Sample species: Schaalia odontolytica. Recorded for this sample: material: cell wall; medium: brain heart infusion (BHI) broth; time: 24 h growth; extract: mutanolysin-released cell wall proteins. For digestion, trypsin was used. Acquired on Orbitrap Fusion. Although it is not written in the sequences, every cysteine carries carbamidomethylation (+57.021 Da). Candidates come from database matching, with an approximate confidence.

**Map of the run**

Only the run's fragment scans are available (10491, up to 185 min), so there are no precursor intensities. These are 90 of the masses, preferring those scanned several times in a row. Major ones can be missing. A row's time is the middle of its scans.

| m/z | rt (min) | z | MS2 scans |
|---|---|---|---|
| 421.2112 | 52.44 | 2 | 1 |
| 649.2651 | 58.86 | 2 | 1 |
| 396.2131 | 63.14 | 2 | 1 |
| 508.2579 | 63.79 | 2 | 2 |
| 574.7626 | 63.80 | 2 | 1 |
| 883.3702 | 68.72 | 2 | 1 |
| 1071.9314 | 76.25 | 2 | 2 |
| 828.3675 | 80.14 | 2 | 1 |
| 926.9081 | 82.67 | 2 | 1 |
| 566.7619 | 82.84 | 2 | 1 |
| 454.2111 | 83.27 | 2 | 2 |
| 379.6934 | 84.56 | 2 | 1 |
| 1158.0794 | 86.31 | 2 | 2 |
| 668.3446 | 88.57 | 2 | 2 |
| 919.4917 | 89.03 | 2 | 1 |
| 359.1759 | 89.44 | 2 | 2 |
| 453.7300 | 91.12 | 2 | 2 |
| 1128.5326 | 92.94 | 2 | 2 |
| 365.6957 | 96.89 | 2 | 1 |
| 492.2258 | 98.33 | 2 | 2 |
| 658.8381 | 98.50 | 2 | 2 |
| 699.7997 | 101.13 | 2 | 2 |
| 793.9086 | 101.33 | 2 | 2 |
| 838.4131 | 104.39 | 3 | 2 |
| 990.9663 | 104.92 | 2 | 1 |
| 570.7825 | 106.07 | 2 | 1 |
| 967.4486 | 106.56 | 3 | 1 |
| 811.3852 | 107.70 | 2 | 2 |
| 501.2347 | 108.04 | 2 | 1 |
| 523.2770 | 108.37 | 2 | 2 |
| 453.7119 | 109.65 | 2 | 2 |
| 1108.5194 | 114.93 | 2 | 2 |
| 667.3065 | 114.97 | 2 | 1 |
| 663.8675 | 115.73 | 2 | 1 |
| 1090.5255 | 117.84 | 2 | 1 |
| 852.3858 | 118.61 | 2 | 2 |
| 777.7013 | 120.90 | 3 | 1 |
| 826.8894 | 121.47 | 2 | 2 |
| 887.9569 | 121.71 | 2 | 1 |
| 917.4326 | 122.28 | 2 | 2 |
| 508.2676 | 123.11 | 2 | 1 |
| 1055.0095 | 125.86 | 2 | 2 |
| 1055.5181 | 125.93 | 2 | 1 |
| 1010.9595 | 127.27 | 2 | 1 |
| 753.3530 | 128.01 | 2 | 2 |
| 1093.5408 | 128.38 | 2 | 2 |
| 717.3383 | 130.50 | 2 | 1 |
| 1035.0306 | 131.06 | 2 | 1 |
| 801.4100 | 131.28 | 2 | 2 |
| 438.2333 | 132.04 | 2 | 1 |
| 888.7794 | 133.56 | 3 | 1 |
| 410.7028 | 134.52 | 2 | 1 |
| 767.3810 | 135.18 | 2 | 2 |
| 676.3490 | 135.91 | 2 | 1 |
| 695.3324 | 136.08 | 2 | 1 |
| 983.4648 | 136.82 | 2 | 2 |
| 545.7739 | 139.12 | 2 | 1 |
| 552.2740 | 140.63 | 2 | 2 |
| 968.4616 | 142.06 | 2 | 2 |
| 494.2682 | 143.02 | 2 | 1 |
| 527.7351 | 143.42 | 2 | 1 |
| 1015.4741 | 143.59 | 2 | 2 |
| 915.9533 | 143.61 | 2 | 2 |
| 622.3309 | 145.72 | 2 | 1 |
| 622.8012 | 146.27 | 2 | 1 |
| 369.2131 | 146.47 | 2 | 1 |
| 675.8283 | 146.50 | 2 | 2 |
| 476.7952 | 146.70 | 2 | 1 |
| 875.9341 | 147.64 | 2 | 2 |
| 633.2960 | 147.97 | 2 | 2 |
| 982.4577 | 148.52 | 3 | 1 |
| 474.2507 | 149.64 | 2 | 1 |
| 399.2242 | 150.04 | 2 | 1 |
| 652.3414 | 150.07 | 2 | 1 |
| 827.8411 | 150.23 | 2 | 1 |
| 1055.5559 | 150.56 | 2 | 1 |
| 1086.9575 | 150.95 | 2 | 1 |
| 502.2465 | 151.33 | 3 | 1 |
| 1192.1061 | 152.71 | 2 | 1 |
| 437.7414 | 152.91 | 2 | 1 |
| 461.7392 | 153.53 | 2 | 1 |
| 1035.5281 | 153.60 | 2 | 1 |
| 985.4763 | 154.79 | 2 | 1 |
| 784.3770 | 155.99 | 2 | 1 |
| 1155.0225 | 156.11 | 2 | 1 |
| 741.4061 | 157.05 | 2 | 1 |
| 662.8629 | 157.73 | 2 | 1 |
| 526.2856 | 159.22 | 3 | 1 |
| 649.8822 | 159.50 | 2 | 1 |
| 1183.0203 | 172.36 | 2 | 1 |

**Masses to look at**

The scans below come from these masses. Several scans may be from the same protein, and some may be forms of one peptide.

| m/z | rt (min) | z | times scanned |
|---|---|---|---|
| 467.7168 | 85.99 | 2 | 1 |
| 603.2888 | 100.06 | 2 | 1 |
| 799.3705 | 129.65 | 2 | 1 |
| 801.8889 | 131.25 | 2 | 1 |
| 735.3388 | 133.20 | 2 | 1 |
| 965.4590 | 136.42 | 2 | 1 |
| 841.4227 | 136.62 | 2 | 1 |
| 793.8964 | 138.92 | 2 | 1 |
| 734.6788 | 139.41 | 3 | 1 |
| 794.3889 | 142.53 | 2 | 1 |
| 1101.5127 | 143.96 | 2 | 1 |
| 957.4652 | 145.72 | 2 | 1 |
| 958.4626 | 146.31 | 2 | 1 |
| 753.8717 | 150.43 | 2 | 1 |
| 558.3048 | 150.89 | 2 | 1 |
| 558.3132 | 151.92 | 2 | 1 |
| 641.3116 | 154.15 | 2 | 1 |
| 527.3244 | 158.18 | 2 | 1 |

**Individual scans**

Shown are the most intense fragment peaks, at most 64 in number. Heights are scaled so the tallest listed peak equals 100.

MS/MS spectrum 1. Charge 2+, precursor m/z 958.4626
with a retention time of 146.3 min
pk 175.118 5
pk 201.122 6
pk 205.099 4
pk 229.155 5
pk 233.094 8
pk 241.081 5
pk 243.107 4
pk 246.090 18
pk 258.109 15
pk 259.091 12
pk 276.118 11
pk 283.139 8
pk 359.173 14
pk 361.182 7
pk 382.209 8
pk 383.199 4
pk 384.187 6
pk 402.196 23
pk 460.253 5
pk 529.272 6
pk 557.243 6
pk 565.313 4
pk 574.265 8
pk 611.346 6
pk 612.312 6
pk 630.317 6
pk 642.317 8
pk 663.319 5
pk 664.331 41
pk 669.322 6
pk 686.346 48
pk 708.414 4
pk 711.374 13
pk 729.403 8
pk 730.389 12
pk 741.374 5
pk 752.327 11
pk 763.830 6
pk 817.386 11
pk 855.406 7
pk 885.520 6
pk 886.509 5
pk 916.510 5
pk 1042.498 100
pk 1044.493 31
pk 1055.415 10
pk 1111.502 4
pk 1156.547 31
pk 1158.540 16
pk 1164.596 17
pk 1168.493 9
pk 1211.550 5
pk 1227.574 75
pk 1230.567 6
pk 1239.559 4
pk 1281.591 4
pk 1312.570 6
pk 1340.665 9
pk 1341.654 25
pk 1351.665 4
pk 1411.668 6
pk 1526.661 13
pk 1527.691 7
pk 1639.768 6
Potential peptides:
1) TMVNQIANPQMPEVGER as its M+2 isotope, 85%
From: Polyribonucleotide nucleotidyltransferase (pnp, A0A0V8RRH6)
Annotated peaks:
- y1+, 175.118
- a2+, 205.099
- b2+, 233.094
- int(NQ), 243.107
- int(ANP), 283.139
- y3+, 361.182
- y4+, 460.253
- b5-NH3+, 557.243
- b5+, 574.265
- y6-NH3+, 669.322
- y6+, 686.346
- y7+, 817.386
- b8-NH3+, 855.406
- y9+, 1042.498
- y10+, 1156.547
- b11-NH3+, 1211.550
- y11+, 1227.574
- y12+, 1340.665

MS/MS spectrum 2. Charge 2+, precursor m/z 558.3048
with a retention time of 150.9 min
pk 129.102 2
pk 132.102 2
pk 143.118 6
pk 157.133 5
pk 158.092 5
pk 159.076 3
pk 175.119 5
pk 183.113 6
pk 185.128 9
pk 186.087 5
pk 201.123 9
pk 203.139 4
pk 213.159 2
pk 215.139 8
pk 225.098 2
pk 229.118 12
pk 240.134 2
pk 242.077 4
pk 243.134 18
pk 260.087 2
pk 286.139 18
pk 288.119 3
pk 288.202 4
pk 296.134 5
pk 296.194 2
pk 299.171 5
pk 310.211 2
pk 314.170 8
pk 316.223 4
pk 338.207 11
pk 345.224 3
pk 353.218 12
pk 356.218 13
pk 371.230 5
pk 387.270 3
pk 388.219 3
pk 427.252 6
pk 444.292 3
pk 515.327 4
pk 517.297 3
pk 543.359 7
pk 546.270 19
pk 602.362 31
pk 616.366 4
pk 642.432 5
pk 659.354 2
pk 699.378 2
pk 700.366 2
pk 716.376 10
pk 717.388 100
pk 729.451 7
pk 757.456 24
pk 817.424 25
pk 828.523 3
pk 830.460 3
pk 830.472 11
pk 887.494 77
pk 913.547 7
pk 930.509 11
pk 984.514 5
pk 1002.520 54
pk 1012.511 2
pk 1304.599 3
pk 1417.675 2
Potential peptides:
1) LDGIDSQVLR, 99%
From: Polyribonucleotide nucleotidyltransferase (pnp, A0A0V8RRH6)
Annotated peaks:
- y1-NH3+, 158.092
- y1+, 175.119
- a2+, 201.123
- int(VL), 213.159
- b2+, 229.118
- b3+, 286.139
- y2+, 288.202
- y3+, 387.270
- y4+, 515.327
- y5+, 602.362
- y6-H2O+, 699.378
- y6-NH3+, 700.366
- y6+, 717.388
- y7+, 830.472
- y8+, 887.494
- y9-H2O+, 984.514
- y9+, 1002.520

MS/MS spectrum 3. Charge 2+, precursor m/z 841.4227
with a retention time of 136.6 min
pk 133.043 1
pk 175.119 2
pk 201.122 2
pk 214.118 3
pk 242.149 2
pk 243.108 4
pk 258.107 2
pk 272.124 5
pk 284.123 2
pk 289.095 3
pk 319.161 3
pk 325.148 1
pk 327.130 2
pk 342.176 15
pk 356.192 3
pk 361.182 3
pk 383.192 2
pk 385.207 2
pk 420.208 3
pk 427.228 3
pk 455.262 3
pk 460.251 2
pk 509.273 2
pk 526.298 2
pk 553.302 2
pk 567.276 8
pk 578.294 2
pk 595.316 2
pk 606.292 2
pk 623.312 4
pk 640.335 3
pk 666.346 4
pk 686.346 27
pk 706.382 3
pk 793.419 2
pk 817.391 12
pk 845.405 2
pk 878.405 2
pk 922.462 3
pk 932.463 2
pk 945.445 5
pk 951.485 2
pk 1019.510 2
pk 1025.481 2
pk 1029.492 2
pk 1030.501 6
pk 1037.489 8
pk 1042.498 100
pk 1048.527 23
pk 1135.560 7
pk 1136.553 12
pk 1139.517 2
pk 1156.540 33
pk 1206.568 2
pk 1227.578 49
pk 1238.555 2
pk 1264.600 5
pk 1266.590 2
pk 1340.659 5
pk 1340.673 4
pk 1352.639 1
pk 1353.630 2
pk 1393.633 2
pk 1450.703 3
Potential peptides:
1) VNQIANPQMPEVGER, 99%
From: Polyribonucleotide nucleotidyltransferase (pnp, A0A0V8RRH6)
Annotated peaks:
- y1+, 175.119
- b2+, 214.118
- int(QI), 242.149
- int(NQ), 243.108
- b3-NH3+, 325.148
- b3+, 342.176
- int(NQI), 356.192
- y3+, 361.182
- int(PEVG), 383.192
- int(NQIA), 427.228
- b4+, 455.262
- y4+, 460.251
- b5-NH3+, 509.273
- b5+, 526.298
- b6-NH3+, 623.312
- b6+, 640.335
- y6+, 686.346
- y7+, 817.391
- y8+, 945.445
- y9+, 1042.498
- y10-NH3+, 1139.517
- y10+, 1156.540
- y11+, 1227.578
- y12+, 1340.659
- y13-H2O+, 1450.703

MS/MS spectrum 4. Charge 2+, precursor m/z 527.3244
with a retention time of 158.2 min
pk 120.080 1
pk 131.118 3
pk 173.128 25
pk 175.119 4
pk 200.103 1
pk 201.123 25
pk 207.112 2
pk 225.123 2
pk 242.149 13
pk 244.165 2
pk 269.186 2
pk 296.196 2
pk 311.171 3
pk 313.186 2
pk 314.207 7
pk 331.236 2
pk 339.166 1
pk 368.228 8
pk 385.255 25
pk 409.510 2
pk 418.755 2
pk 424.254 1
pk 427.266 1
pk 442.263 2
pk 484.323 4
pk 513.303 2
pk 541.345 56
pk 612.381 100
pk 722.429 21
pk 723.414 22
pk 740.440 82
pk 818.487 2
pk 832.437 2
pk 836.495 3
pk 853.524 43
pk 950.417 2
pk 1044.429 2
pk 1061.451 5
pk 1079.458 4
Potential peptides:
1) SLLQAGVPLR, 99%
From: Polyribonucleotide nucleotidyltransferase (pnp, A0A0V8RRH6)
Annotated peaks:
- a2+, 173.128
- y1+, 175.119
- int(QA), 200.103
- b2+, 201.123
- int(LQ), 242.149
- b3-H2O+, 296.196
- int(LQA), 313.186
- b3+, 314.207
- y3-NH3+, 368.228
- y3+, 385.255
- y8-NH3++, 418.755
- b4-H2O+, 424.254
- y8++, 427.266
- b4+, 442.263
- y4+, 484.323
- b5+, 513.303
- y5+, 541.345
- y6+, 612.381
- y7-NH3+, 723.414
- y7+, 740.440
- y8-NH3+, 836.495
- y8+, 853.524

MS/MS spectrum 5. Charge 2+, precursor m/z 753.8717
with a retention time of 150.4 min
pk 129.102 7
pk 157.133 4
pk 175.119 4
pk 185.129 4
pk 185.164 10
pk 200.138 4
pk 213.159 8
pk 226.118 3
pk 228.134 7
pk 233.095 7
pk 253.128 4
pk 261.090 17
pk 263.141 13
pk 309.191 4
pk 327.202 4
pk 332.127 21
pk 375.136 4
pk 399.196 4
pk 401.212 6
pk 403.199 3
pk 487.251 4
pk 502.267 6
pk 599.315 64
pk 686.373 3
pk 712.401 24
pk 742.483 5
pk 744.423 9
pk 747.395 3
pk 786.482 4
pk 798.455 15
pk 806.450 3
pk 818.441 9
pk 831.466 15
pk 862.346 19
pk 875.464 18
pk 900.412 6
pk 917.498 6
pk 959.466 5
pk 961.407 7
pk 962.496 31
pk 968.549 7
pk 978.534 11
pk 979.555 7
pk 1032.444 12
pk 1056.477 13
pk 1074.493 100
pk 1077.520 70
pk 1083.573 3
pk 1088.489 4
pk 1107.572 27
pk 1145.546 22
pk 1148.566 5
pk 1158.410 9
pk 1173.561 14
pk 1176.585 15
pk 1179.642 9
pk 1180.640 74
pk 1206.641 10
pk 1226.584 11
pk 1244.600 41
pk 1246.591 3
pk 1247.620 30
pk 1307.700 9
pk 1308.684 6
Potential peptides:
1) IVTKEDGSEDVAIM, 85%
From: Polyribonucleotide nucleotidyltransferase (pnp, A0A0V8RRH6)
Annotated peaks:
- a2+, 185.164
- b2+, 213.159
- y2+, 263.141
- b6+, 686.373
- b9+, 959.466
- b10-H2O+, 1056.477
- b10+, 1074.493
- b11+, 1173.561
- b12-H2O+, 1226.584
- b12+, 1244.600

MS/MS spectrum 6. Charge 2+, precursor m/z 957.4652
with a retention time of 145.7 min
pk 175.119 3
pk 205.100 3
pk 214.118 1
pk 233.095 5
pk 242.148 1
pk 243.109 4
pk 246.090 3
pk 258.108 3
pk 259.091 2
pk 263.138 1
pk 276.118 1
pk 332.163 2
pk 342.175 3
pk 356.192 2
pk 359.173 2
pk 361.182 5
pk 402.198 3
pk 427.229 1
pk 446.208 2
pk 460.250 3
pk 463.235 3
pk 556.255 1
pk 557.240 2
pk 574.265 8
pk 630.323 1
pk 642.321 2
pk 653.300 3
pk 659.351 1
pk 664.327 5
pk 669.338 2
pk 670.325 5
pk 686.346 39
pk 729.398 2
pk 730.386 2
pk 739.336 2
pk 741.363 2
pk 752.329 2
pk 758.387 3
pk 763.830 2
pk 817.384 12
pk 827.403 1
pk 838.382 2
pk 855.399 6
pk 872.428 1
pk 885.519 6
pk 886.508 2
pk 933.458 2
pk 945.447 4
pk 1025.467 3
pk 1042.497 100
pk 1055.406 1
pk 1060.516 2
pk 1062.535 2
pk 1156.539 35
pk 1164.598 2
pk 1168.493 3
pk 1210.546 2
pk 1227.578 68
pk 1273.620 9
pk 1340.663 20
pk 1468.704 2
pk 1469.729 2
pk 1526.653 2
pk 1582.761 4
Compared with scan 3, this peptide measures about 232.09 Da heavier. The peaks in common include that scan's y4+, y6+, y7+, y8+, y9+, y10+, y11+ and y12+. Moved by the same mass: that scan's b2+ to 446.208 (b4+ here), b3+ to 574.265 (b5+ here), b5+ to 758.387 (b7+ here), b6+ to 872.428 (b8+ here).
Potential peptides:
1) TMVNQIANPQMPEVGER, 99%
From: Polyribonucleotide nucleotidyltransferase (pnp, A0A0V8RRH6)
Annotated peaks:
- y1+, 175.119
- a2+, 205.100
- int(VN), 214.118
- b2+, 233.095
- int(QI), 242.148
- int(NQ), 243.109
- b3+, 332.163
- int(VNQ), 342.175
- int(NQI), 356.192
- y3+, 361.182
- int(NQIA), 427.229
- b4+, 446.208
- y4+, 460.250
- b5-H2O+, 556.255
- b5-NH3+, 557.240
- b5+, 574.265
- b6-H2O+, 669.338
- b6-NH3+, 670.325
- y6+, 686.346
- a7+, 730.386
- b7-NH3+, 741.363
- b7+, 758.387
- y7+, 817.384
- b8-NH3+, 855.399
- b8+, 872.428
- y8+, 945.447
- y9-NH3+, 1025.467
- y9+, 1042.497
- y10+, 1156.539
- y11-NH3+, 1210.546
- y11+, 1227.578
- y12+, 1340.663
- y14+, 1582.761

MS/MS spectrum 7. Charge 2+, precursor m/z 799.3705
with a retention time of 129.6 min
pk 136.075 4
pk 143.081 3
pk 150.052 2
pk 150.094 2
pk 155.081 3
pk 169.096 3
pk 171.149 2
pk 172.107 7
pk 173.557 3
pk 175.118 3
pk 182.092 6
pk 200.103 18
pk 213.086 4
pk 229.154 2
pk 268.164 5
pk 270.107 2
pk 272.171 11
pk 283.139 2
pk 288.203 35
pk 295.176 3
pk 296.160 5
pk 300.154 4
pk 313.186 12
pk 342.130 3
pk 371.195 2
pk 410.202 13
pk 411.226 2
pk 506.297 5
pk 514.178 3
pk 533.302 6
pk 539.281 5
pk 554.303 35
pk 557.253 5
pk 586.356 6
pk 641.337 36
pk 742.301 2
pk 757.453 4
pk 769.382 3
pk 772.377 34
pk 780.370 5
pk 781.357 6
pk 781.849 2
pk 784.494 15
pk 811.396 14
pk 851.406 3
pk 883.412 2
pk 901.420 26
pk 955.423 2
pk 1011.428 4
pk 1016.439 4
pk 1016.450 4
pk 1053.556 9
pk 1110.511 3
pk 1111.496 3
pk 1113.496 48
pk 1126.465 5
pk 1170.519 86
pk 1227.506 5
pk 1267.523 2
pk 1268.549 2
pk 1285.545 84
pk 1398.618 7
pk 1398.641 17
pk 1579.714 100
Potential peptides:
1) QAIDGPDEMSPNAPR, 99%
From: Polyribonucleotide nucleotidyltransferase (pnp, A0A0V8RRH6)
Annotated peaks:
- int(GP), 155.081
- int(AP), 169.096
- a2+, 172.107
- y1+, 175.118
- b2-H2O+, 182.092
- b2+, 200.103
- int(PD), 213.086
- int(DGP), 270.107
- y2+, 272.171
- int(PNA), 283.139
- b3-H2O+, 295.176
- b3-NH3+, 296.160
- int(AID), 300.154
- b3+, 313.186
- int(PDE), 342.130
- b4-H2O+, 410.202
- y5+, 554.303
- y10++, 557.253
- y6+, 641.337
- y7+, 772.377
- y8-H2O+, 883.412
- y8+, 901.420
- y9+, 1016.450
- y10+, 1113.496
- y11+, 1170.519
- y12+, 1285.545
- y13+, 1398.641

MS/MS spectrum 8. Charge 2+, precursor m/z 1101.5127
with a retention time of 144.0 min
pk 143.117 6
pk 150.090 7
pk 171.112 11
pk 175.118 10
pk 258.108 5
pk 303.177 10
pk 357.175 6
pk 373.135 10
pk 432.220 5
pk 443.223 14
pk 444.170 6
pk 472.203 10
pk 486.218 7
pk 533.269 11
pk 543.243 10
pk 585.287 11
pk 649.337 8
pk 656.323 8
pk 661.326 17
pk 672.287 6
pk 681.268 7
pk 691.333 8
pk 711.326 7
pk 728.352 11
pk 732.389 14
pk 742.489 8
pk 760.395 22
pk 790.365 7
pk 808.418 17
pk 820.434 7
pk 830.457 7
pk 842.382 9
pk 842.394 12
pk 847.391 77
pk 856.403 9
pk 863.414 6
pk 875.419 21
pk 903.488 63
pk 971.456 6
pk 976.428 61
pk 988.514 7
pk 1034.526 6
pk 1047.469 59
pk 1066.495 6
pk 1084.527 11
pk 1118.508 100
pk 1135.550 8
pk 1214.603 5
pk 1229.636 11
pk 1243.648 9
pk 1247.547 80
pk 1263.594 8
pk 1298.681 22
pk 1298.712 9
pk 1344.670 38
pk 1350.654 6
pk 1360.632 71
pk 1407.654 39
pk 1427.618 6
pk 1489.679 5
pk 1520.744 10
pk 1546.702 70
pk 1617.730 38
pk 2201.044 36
Potential peptides:
1) AVIDGEAGELEAAEGEQTEQR, 99%
From: Polyribonucleotide nucleotidyltransferase (pnp, A0A0V8RRH6)
Annotated peaks:
- a2+, 143.117
- b2+, 171.112
- y1+, 175.118
- int(EQ), 258.108
- y2+, 303.177
- int(DGEA), 373.135
- y3+, 432.220
- int(EGEQ), 444.170
- y4+, 533.269
- b6+, 585.287
- b7+, 656.323
- y5+, 661.326
- y6+, 790.365
- b9+, 842.394
- y7+, 847.391
- y8+, 976.428
- y9+, 1047.469
- b11-H2O+, 1066.495
- b11+, 1084.527
- y10+, 1118.508
- y11+, 1247.547
- y12+, 1360.632
- y13+, 1489.679
- y14+, 1546.702
- y15+, 1617.730

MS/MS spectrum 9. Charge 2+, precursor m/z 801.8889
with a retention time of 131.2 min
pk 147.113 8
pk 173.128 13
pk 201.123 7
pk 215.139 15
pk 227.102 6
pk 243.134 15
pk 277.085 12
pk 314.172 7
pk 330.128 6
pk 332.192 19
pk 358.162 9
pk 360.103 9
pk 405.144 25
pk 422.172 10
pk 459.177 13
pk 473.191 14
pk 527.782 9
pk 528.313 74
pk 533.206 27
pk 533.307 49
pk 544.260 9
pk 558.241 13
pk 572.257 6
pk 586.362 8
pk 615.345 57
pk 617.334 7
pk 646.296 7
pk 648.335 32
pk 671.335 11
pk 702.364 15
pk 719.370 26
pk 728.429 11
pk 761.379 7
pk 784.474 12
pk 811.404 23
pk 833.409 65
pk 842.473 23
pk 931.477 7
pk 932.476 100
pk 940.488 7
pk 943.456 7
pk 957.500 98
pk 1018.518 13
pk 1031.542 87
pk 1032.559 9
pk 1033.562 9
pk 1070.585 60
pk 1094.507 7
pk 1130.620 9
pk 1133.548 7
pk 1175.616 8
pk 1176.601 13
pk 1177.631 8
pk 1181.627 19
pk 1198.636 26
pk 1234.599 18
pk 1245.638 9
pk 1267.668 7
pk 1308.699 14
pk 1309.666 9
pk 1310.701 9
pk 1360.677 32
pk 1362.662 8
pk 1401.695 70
Potential peptides:
1) M[+15.9949]EQQIDNLSPVNAK, 90%
From: Polyribonucleotide nucleotidyltransferase (pnp, A0A0V8RRH6)
Annotated peaks:
- y1+, 147.113
- y2-NH3+, 201.123
- b2+, 277.085
- y3+, 332.192
- b3+, 405.144
- y5+, 528.313
- b4+, 533.206
- y6+, 615.345
- y13-H2O++, 719.370
- y7+, 728.429
- y8+, 842.473
- y9+, 957.500
- y10+, 1070.585
- y11+, 1198.636
- y12-H2O+, 1308.699
- y12-NH3+, 1309.666

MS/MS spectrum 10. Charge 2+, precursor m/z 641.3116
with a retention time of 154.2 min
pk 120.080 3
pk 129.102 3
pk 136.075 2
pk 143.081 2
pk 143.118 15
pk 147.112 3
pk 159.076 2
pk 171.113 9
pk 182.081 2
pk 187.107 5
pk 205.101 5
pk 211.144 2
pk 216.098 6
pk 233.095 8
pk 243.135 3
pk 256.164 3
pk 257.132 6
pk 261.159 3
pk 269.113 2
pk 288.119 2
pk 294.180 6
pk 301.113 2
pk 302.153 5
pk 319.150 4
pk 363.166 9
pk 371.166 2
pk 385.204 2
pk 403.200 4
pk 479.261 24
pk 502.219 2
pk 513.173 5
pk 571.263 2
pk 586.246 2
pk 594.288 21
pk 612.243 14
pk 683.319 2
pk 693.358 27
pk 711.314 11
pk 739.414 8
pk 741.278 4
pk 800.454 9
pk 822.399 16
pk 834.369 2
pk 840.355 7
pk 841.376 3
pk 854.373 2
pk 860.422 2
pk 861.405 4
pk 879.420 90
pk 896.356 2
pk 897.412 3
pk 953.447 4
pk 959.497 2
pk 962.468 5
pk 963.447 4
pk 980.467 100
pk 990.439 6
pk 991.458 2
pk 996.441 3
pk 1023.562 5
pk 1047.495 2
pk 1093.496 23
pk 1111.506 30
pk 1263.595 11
Potential peptides:
1) GLMTGEVDGQFK, 99%
From: Polyribonucleotide nucleotidyltransferase (pnp, A0A0V8RRH6)
Annotated peaks:
- immonium F, 120.080
- y1-H2O+, 129.102
- a2+, 143.118
- y1+, 147.112
- int(TG), 159.076
- b2+, 171.113
- int(MT-CO), 205.101
- int(MT), 233.095
- int(TGE), 288.119
- y2+, 294.180
- int(DGQ), 301.113
- b3+, 302.153
- b4+, 403.200
- y4+, 479.261
- y5+, 594.288
- y6+, 693.358
- y7+, 822.399
- y8-H2O+, 861.405
- y8+, 879.420
- y9-NH3+, 963.447
- y9+, 980.467
- y10-H2O+, 1093.496
- y10+, 1111.506

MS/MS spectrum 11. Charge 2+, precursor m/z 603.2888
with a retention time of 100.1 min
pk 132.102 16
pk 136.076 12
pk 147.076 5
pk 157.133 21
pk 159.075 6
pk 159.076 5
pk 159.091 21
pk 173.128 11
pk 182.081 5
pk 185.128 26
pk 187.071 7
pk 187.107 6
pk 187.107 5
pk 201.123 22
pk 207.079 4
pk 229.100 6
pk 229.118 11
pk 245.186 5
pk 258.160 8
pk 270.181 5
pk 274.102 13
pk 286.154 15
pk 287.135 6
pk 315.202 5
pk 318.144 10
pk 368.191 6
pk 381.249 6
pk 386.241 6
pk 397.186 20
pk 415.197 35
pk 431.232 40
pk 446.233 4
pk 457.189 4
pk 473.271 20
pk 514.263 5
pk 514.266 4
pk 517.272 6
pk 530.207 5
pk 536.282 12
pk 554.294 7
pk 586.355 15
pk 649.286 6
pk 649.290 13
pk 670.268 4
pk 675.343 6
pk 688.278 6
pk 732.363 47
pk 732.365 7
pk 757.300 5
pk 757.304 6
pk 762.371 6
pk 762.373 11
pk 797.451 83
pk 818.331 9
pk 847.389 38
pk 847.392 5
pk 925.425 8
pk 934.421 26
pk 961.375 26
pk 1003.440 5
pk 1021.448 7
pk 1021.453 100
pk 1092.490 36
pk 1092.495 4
Potential peptides:
1) IASSDGASAEAAR, 90%
From: Polyribonucleotide nucleotidyltransferase (pnp, A0A0V8RRH6)
Annotated peaks:
- a2+, 157.133
- b2+, 185.128
- int(GASA), 287.135
- y9-H2O++, 415.197
- y4+, 446.233
- y5+, 517.272
- y7+, 675.343
- y8+, 732.363
- y9+, 847.392
- y10+, 934.421
- y11-H2O+, 1003.440
- y11+, 1021.453
- y12+, 1092.490

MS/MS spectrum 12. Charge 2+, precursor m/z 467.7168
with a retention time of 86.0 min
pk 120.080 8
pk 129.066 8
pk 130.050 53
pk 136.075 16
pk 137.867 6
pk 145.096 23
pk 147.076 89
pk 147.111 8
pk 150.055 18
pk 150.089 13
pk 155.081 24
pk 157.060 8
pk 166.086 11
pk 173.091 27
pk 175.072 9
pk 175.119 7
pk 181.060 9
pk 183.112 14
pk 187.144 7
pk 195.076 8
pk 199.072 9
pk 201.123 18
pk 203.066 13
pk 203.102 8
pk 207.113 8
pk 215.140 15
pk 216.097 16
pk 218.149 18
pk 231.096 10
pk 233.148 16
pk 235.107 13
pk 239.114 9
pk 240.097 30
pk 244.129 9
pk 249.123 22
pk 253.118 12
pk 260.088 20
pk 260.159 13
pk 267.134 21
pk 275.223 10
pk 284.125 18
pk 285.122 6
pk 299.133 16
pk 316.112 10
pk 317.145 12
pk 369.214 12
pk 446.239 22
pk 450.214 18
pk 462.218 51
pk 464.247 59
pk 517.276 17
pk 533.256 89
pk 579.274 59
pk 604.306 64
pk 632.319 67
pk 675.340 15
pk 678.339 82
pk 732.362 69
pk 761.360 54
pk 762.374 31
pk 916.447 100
Against scan 11, the neutral mass is about 271.14 Da lighter. The peaks in common include scan 11's y4+, y5+, y7+ and y8+.
Potential peptides:
1) SDGASAEAAR, 99%
From: Polyribonucleotide nucleotidyltransferase (pnp, A0A0V8RRH6)
Annotated peaks:
- a2+, 175.072
- y1+, 175.119
- b2+, 203.066
- b3+, 260.088
- y4+, 446.239
- y5+, 517.276
- y6+, 604.306
- y7+, 675.340
- y8+, 732.362

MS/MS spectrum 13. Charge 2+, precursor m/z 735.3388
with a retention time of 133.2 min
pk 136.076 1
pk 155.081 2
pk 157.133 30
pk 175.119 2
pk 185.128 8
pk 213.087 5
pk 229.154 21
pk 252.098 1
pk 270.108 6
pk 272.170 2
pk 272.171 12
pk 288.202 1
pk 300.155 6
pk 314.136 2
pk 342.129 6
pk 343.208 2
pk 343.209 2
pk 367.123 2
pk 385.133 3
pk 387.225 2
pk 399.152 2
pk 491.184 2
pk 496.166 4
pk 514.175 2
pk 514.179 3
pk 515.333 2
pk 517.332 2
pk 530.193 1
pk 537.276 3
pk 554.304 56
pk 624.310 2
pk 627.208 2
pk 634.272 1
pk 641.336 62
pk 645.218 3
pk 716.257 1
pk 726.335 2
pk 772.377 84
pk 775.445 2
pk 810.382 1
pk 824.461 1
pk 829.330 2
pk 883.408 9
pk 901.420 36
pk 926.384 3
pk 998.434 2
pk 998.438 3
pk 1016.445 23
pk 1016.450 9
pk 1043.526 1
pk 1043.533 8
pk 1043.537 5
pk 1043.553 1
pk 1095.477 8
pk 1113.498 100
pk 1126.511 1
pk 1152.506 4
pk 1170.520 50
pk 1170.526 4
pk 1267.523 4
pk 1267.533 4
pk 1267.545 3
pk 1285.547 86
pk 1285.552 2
Against scan 7, the neutral mass is about 128.06 Da lighter. Recurring here: scan 7's y5+, y6+, y7+, y8+, y9+, y10+, y11+ and y12+. Moved by the same mass: that scan's b3+ to 185.128 (b2+ here).
Potential peptides:
1) AIDGPDEMSPNAPR, 99%
From: Polyribonucleotide nucleotidyltransferase (pnp, A0A0V8RRH6)
Annotated peaks:
- int(GP), 155.081
- a2+, 157.133
- y1+, 175.119
- b2+, 185.128
- int(PD), 213.087
- int(DGP), 270.108
- y2+, 272.171
- b3+, 300.155
- int(PDE), 342.129
- y3+, 343.209
- int(DGPD), 385.133
- int(GPDE), 399.152
- y5-NH3+, 537.276
- y5+, 554.304
- y6-NH3+, 624.310
- y12-H2O++, 634.272
- y6+, 641.336
- parent-H2O++, 726.335
- y7+, 772.377
- y8-H2O+, 883.408
- y8+, 901.420
- y9-H2O+, 998.434
- y9+, 1016.445
- y10+, 1113.498
- y11-H2O+, 1152.506
- y11+, 1170.520
- y12-H2O+, 1267.533
- y12+, 1285.547

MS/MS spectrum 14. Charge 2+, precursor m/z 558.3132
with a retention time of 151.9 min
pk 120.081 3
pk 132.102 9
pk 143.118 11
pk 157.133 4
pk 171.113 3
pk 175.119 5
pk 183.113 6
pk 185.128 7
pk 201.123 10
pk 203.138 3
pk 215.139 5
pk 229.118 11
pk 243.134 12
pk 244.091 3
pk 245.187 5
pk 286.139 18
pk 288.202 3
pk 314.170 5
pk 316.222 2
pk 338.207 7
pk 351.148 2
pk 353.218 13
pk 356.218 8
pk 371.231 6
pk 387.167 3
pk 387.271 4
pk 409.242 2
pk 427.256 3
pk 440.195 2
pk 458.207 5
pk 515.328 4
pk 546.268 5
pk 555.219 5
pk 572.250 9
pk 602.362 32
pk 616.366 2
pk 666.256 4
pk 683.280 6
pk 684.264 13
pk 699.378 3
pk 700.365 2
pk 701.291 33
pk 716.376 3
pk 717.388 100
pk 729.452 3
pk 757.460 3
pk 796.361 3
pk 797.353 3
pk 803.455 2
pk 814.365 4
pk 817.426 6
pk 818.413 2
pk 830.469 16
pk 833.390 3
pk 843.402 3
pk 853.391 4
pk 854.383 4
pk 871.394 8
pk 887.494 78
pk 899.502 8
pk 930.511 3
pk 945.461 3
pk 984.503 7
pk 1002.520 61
Same precursor as scan 2. The peaks in common include scan 2's y2+, y3+, y4+, y5+, y6+, y7+, y8+ and y9+.
Potential peptides:
1) LDGIDSQVLR, 90%
From: Polyribonucleotide nucleotidyltransferase (pnp, A0A0V8RRH6)
Annotated peaks:
- int(GI-CO), 143.118
- int(GI), 171.113
- y1+, 175.119
- a2+, 201.123
- b2+, 229.118
- b3+, 286.139
- y2+, 288.202
- y3+, 387.271
- y4+, 515.328
- y5+, 602.362
- y6-H2O+, 699.378
- y6-NH3+, 700.365
- y6+, 717.388
- y7+, 830.469
- y8+, 887.494
- y9-H2O+, 984.503
- y9+, 1002.520

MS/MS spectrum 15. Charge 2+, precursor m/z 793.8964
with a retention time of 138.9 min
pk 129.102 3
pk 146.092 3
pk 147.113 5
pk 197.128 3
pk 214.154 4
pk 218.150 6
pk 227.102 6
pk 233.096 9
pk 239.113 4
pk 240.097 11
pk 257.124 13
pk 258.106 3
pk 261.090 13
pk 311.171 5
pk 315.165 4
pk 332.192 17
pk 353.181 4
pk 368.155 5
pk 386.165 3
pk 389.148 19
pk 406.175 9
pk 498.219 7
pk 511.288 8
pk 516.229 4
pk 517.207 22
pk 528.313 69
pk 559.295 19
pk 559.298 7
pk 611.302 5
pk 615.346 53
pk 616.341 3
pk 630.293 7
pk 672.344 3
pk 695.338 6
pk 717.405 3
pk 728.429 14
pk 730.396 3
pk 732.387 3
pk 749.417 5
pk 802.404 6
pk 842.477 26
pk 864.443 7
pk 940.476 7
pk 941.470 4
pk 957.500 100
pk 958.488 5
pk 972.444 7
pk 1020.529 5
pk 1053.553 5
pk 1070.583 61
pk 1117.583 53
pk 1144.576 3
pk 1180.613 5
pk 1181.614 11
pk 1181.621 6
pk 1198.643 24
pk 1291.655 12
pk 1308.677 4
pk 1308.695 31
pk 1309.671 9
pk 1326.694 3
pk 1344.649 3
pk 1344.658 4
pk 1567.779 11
Against scan 9, the neutral mass is about 15.99 Da lighter. Recurring here: that scan's y3+, y5+, y6+, y7+, y8+, y9+, y10+ and y11+.
Potential peptides:
1) MEQQIDNLSPVNAK, 99%
From: Polyribonucleotide nucleotidyltransferase (pnp, A0A0V8RRH6)
Annotated peaks:
- y1-H2O+, 129.102
- y1+, 147.113
- int(PV), 197.128
- y2+, 218.150
- a2+, 233.096
- int(EQ-H2O), 240.097
- int(QQ), 257.124
- int(EQ), 258.106
- b2+, 261.090
- int(PVN), 311.171
- y3-NH3+, 315.165
- y3+, 332.192
- int(EQQ-H2O), 368.155
- int(EQQ), 386.165
- b3+, 389.148
- y5-NH3+, 511.288
- b4+, 517.207
- y5+, 528.313
- y6+, 615.346
- b5+, 630.293
- y7+, 728.429
- y8+, 842.477
- y9-NH3+, 940.476
- y9+, 957.500
- b8+, 972.444
- y10-NH3+, 1053.553
- y10+, 1070.583
- y11-NH3+, 1181.614
- y11+, 1198.643
- y12-H2O+, 1308.695
- y12-NH3+, 1309.671
- y12+, 1326.694

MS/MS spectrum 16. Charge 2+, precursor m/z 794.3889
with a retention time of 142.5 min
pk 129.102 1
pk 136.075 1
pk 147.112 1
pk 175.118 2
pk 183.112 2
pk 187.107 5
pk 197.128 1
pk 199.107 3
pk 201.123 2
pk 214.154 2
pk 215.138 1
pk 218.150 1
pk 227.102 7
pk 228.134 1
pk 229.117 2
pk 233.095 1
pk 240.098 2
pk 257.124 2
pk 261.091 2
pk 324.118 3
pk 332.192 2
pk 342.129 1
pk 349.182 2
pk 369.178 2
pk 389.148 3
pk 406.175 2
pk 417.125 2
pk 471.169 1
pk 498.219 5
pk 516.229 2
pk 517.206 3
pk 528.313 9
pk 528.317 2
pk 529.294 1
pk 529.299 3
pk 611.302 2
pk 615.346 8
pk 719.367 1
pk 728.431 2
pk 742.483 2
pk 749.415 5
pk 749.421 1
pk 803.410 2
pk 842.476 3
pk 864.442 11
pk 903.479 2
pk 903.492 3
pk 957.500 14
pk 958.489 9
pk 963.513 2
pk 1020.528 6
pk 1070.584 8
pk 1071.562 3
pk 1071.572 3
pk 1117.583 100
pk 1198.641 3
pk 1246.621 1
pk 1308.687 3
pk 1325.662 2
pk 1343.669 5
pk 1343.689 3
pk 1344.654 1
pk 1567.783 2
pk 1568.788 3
Potential peptides:
1) MEQQIDNLSPVNAK as its M+1 isotope, 90%
From: Polyribonucleotide nucleotidyltransferase (pnp, A0A0V8RRH6)
Annotated peaks:
- y1-H2O+, 129.102
- y1+, 147.112
- y2-NH3+, 201.123
- y2+, 218.150
- a2+, 233.095
- b2+, 261.091
- y3+, 332.192
- b3+, 389.148
- b4+, 517.206
- y5+, 528.313
- y6+, 615.346
- y13-H2O++, 719.367
- y7+, 728.431
- y8+, 842.476
- y9+, 957.500
- y10+, 1070.584
- y11+, 1198.641
- y12-H2O+, 1308.687

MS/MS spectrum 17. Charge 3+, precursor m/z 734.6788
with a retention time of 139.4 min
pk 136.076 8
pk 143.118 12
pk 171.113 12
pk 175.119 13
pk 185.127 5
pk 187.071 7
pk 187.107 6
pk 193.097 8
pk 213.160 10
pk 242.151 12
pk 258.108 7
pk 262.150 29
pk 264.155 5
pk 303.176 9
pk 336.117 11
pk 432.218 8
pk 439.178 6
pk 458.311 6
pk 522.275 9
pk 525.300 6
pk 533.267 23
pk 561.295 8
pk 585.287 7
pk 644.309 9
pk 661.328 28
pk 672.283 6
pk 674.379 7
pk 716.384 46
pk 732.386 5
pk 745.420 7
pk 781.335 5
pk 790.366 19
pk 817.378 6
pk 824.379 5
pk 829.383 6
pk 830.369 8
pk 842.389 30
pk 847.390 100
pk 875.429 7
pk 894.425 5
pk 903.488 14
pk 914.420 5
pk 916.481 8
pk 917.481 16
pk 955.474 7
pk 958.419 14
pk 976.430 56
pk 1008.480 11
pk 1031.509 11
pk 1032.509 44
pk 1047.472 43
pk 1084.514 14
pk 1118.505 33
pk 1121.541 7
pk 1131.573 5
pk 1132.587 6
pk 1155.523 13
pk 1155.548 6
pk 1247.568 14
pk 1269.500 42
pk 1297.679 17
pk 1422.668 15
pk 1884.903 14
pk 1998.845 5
The same neutral mass as scan 8, at another charge, but 5 min earlier. The peaks in common include scan 8's y3+, y4+, y5+, y6+, y7+, y8+, y9+ and y10+.
Potential peptides:
1) AVIDGEAGELEAAEGEQTEQR, 99%
From: Polyribonucleotide nucleotidyltransferase (pnp, A0A0V8RRH6)
Annotated peaks:
- a2+, 143.118
- b2+, 171.113
- y1+, 175.119
- int(GE), 187.071
- int(VI), 213.160
- int(EQ), 258.108
- y2+, 303.176
- y3+, 432.218
- y4+, 533.267
- b6+, 585.287
- y5+, 661.328
- y6+, 790.366
- b9-H2O+, 824.379
- y7-H2O+, 829.383
- y7-NH3+, 830.369
- b9+, 842.389
- y7+, 847.390
- b10+, 955.474
- y8-H2O+, 958.419
- y8+, 976.430
- y9+, 1047.472
- b11+, 1084.514
- y10+, 1118.505
- b12+, 1155.548

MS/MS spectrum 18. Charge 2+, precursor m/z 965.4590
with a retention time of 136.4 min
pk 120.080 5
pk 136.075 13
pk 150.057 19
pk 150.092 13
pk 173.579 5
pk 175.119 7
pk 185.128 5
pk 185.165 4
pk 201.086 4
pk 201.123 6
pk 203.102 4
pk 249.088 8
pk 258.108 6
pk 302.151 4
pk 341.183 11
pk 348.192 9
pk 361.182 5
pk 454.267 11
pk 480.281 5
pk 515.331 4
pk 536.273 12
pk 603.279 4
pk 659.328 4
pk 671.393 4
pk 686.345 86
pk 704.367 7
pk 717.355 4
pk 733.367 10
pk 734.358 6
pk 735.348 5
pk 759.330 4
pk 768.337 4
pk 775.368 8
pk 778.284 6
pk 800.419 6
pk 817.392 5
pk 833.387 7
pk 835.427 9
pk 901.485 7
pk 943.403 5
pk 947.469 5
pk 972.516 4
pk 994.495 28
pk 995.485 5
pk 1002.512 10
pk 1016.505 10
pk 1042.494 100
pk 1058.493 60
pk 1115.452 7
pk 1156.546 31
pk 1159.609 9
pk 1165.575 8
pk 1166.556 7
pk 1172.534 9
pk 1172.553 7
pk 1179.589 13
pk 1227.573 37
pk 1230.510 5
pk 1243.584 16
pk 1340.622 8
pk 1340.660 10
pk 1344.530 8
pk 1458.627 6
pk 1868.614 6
Relative to scan 6, this peptide measures about 15.99 Da heavier. Shared peaks include scan 6's y1+, y3+, y6+, y7+, y9+, y10+, y11+ and y12+. Moved by the same mass: scan 6's b2+ to 249.088.
Potential peptides:
1) TM[+15.9949]VNQIANPQMPEVGER, 99%
From: Polyribonucleotide nucleotidyltransferase (pnp, A0A0V8RRH6)
Annotated peaks:
- y1+, 175.119
- b2+, 249.088
- y3+, 361.182
- y6+, 686.345
- y7+, 817.392
- y9+, 1042.494
- y10+, 1156.546
- y11+, 1227.573
- y12+, 1340.660

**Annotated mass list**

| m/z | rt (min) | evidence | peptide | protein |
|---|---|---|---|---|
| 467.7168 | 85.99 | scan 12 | SDGASAEAAR | pnp |
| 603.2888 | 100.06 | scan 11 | IASSDGASAEAAR | pnp |
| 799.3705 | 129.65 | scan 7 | QAIDGPDEMSPNAPR | pnp |
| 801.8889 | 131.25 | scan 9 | M[+15.9949]EQQIDNLSPVNAK | pnp |
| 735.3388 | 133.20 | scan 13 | AIDGPDEMSPNAPR | pnp |
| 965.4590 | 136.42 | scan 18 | TM[+15.9949]VNQIANPQMPEVGER | pnp |
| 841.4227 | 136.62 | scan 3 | VNQIANPQMPEVGER | pnp |
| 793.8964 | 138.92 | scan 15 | MEQQIDNLSPVNAK | pnp |
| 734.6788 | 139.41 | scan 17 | AVIDGEAGELEAAEGEQTEQR | pnp |
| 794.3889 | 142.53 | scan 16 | MEQQIDNLSPVNAK as its M+1 isotope | pnp |
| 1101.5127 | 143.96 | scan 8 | AVIDGEAGELEAAEGEQTEQR | pnp |
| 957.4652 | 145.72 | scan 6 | TMVNQIANPQMPEVGER | pnp |
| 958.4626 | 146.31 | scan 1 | TMVNQIANPQMPEVGER as its M+2 isotope | pnp |
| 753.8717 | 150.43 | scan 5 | IVTKEDGSEDVAIM | pnp |
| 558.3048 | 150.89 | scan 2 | LDGIDSQVLR | pnp |
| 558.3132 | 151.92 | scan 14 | LDGIDSQVLR | pnp |
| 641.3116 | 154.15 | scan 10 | GLMTGEVDGQFK | pnp |
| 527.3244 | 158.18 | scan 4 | SLLQAGVPLR | pnp |

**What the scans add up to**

- Scans 1, 2, 3, 4, 5, 6, 7, 8, 9, 10, 11, 12, 13, 14, 15, 16, 17 and 18: 12 peptides of Polyribonucleotide nucleotidyltransferase (pnp, A0A0V8RRH6). These scans cover residues 192-205, 391-404, 479-488, 497-508, 545-554, 573-587, 630-659 and 728-748 of its 781 residues.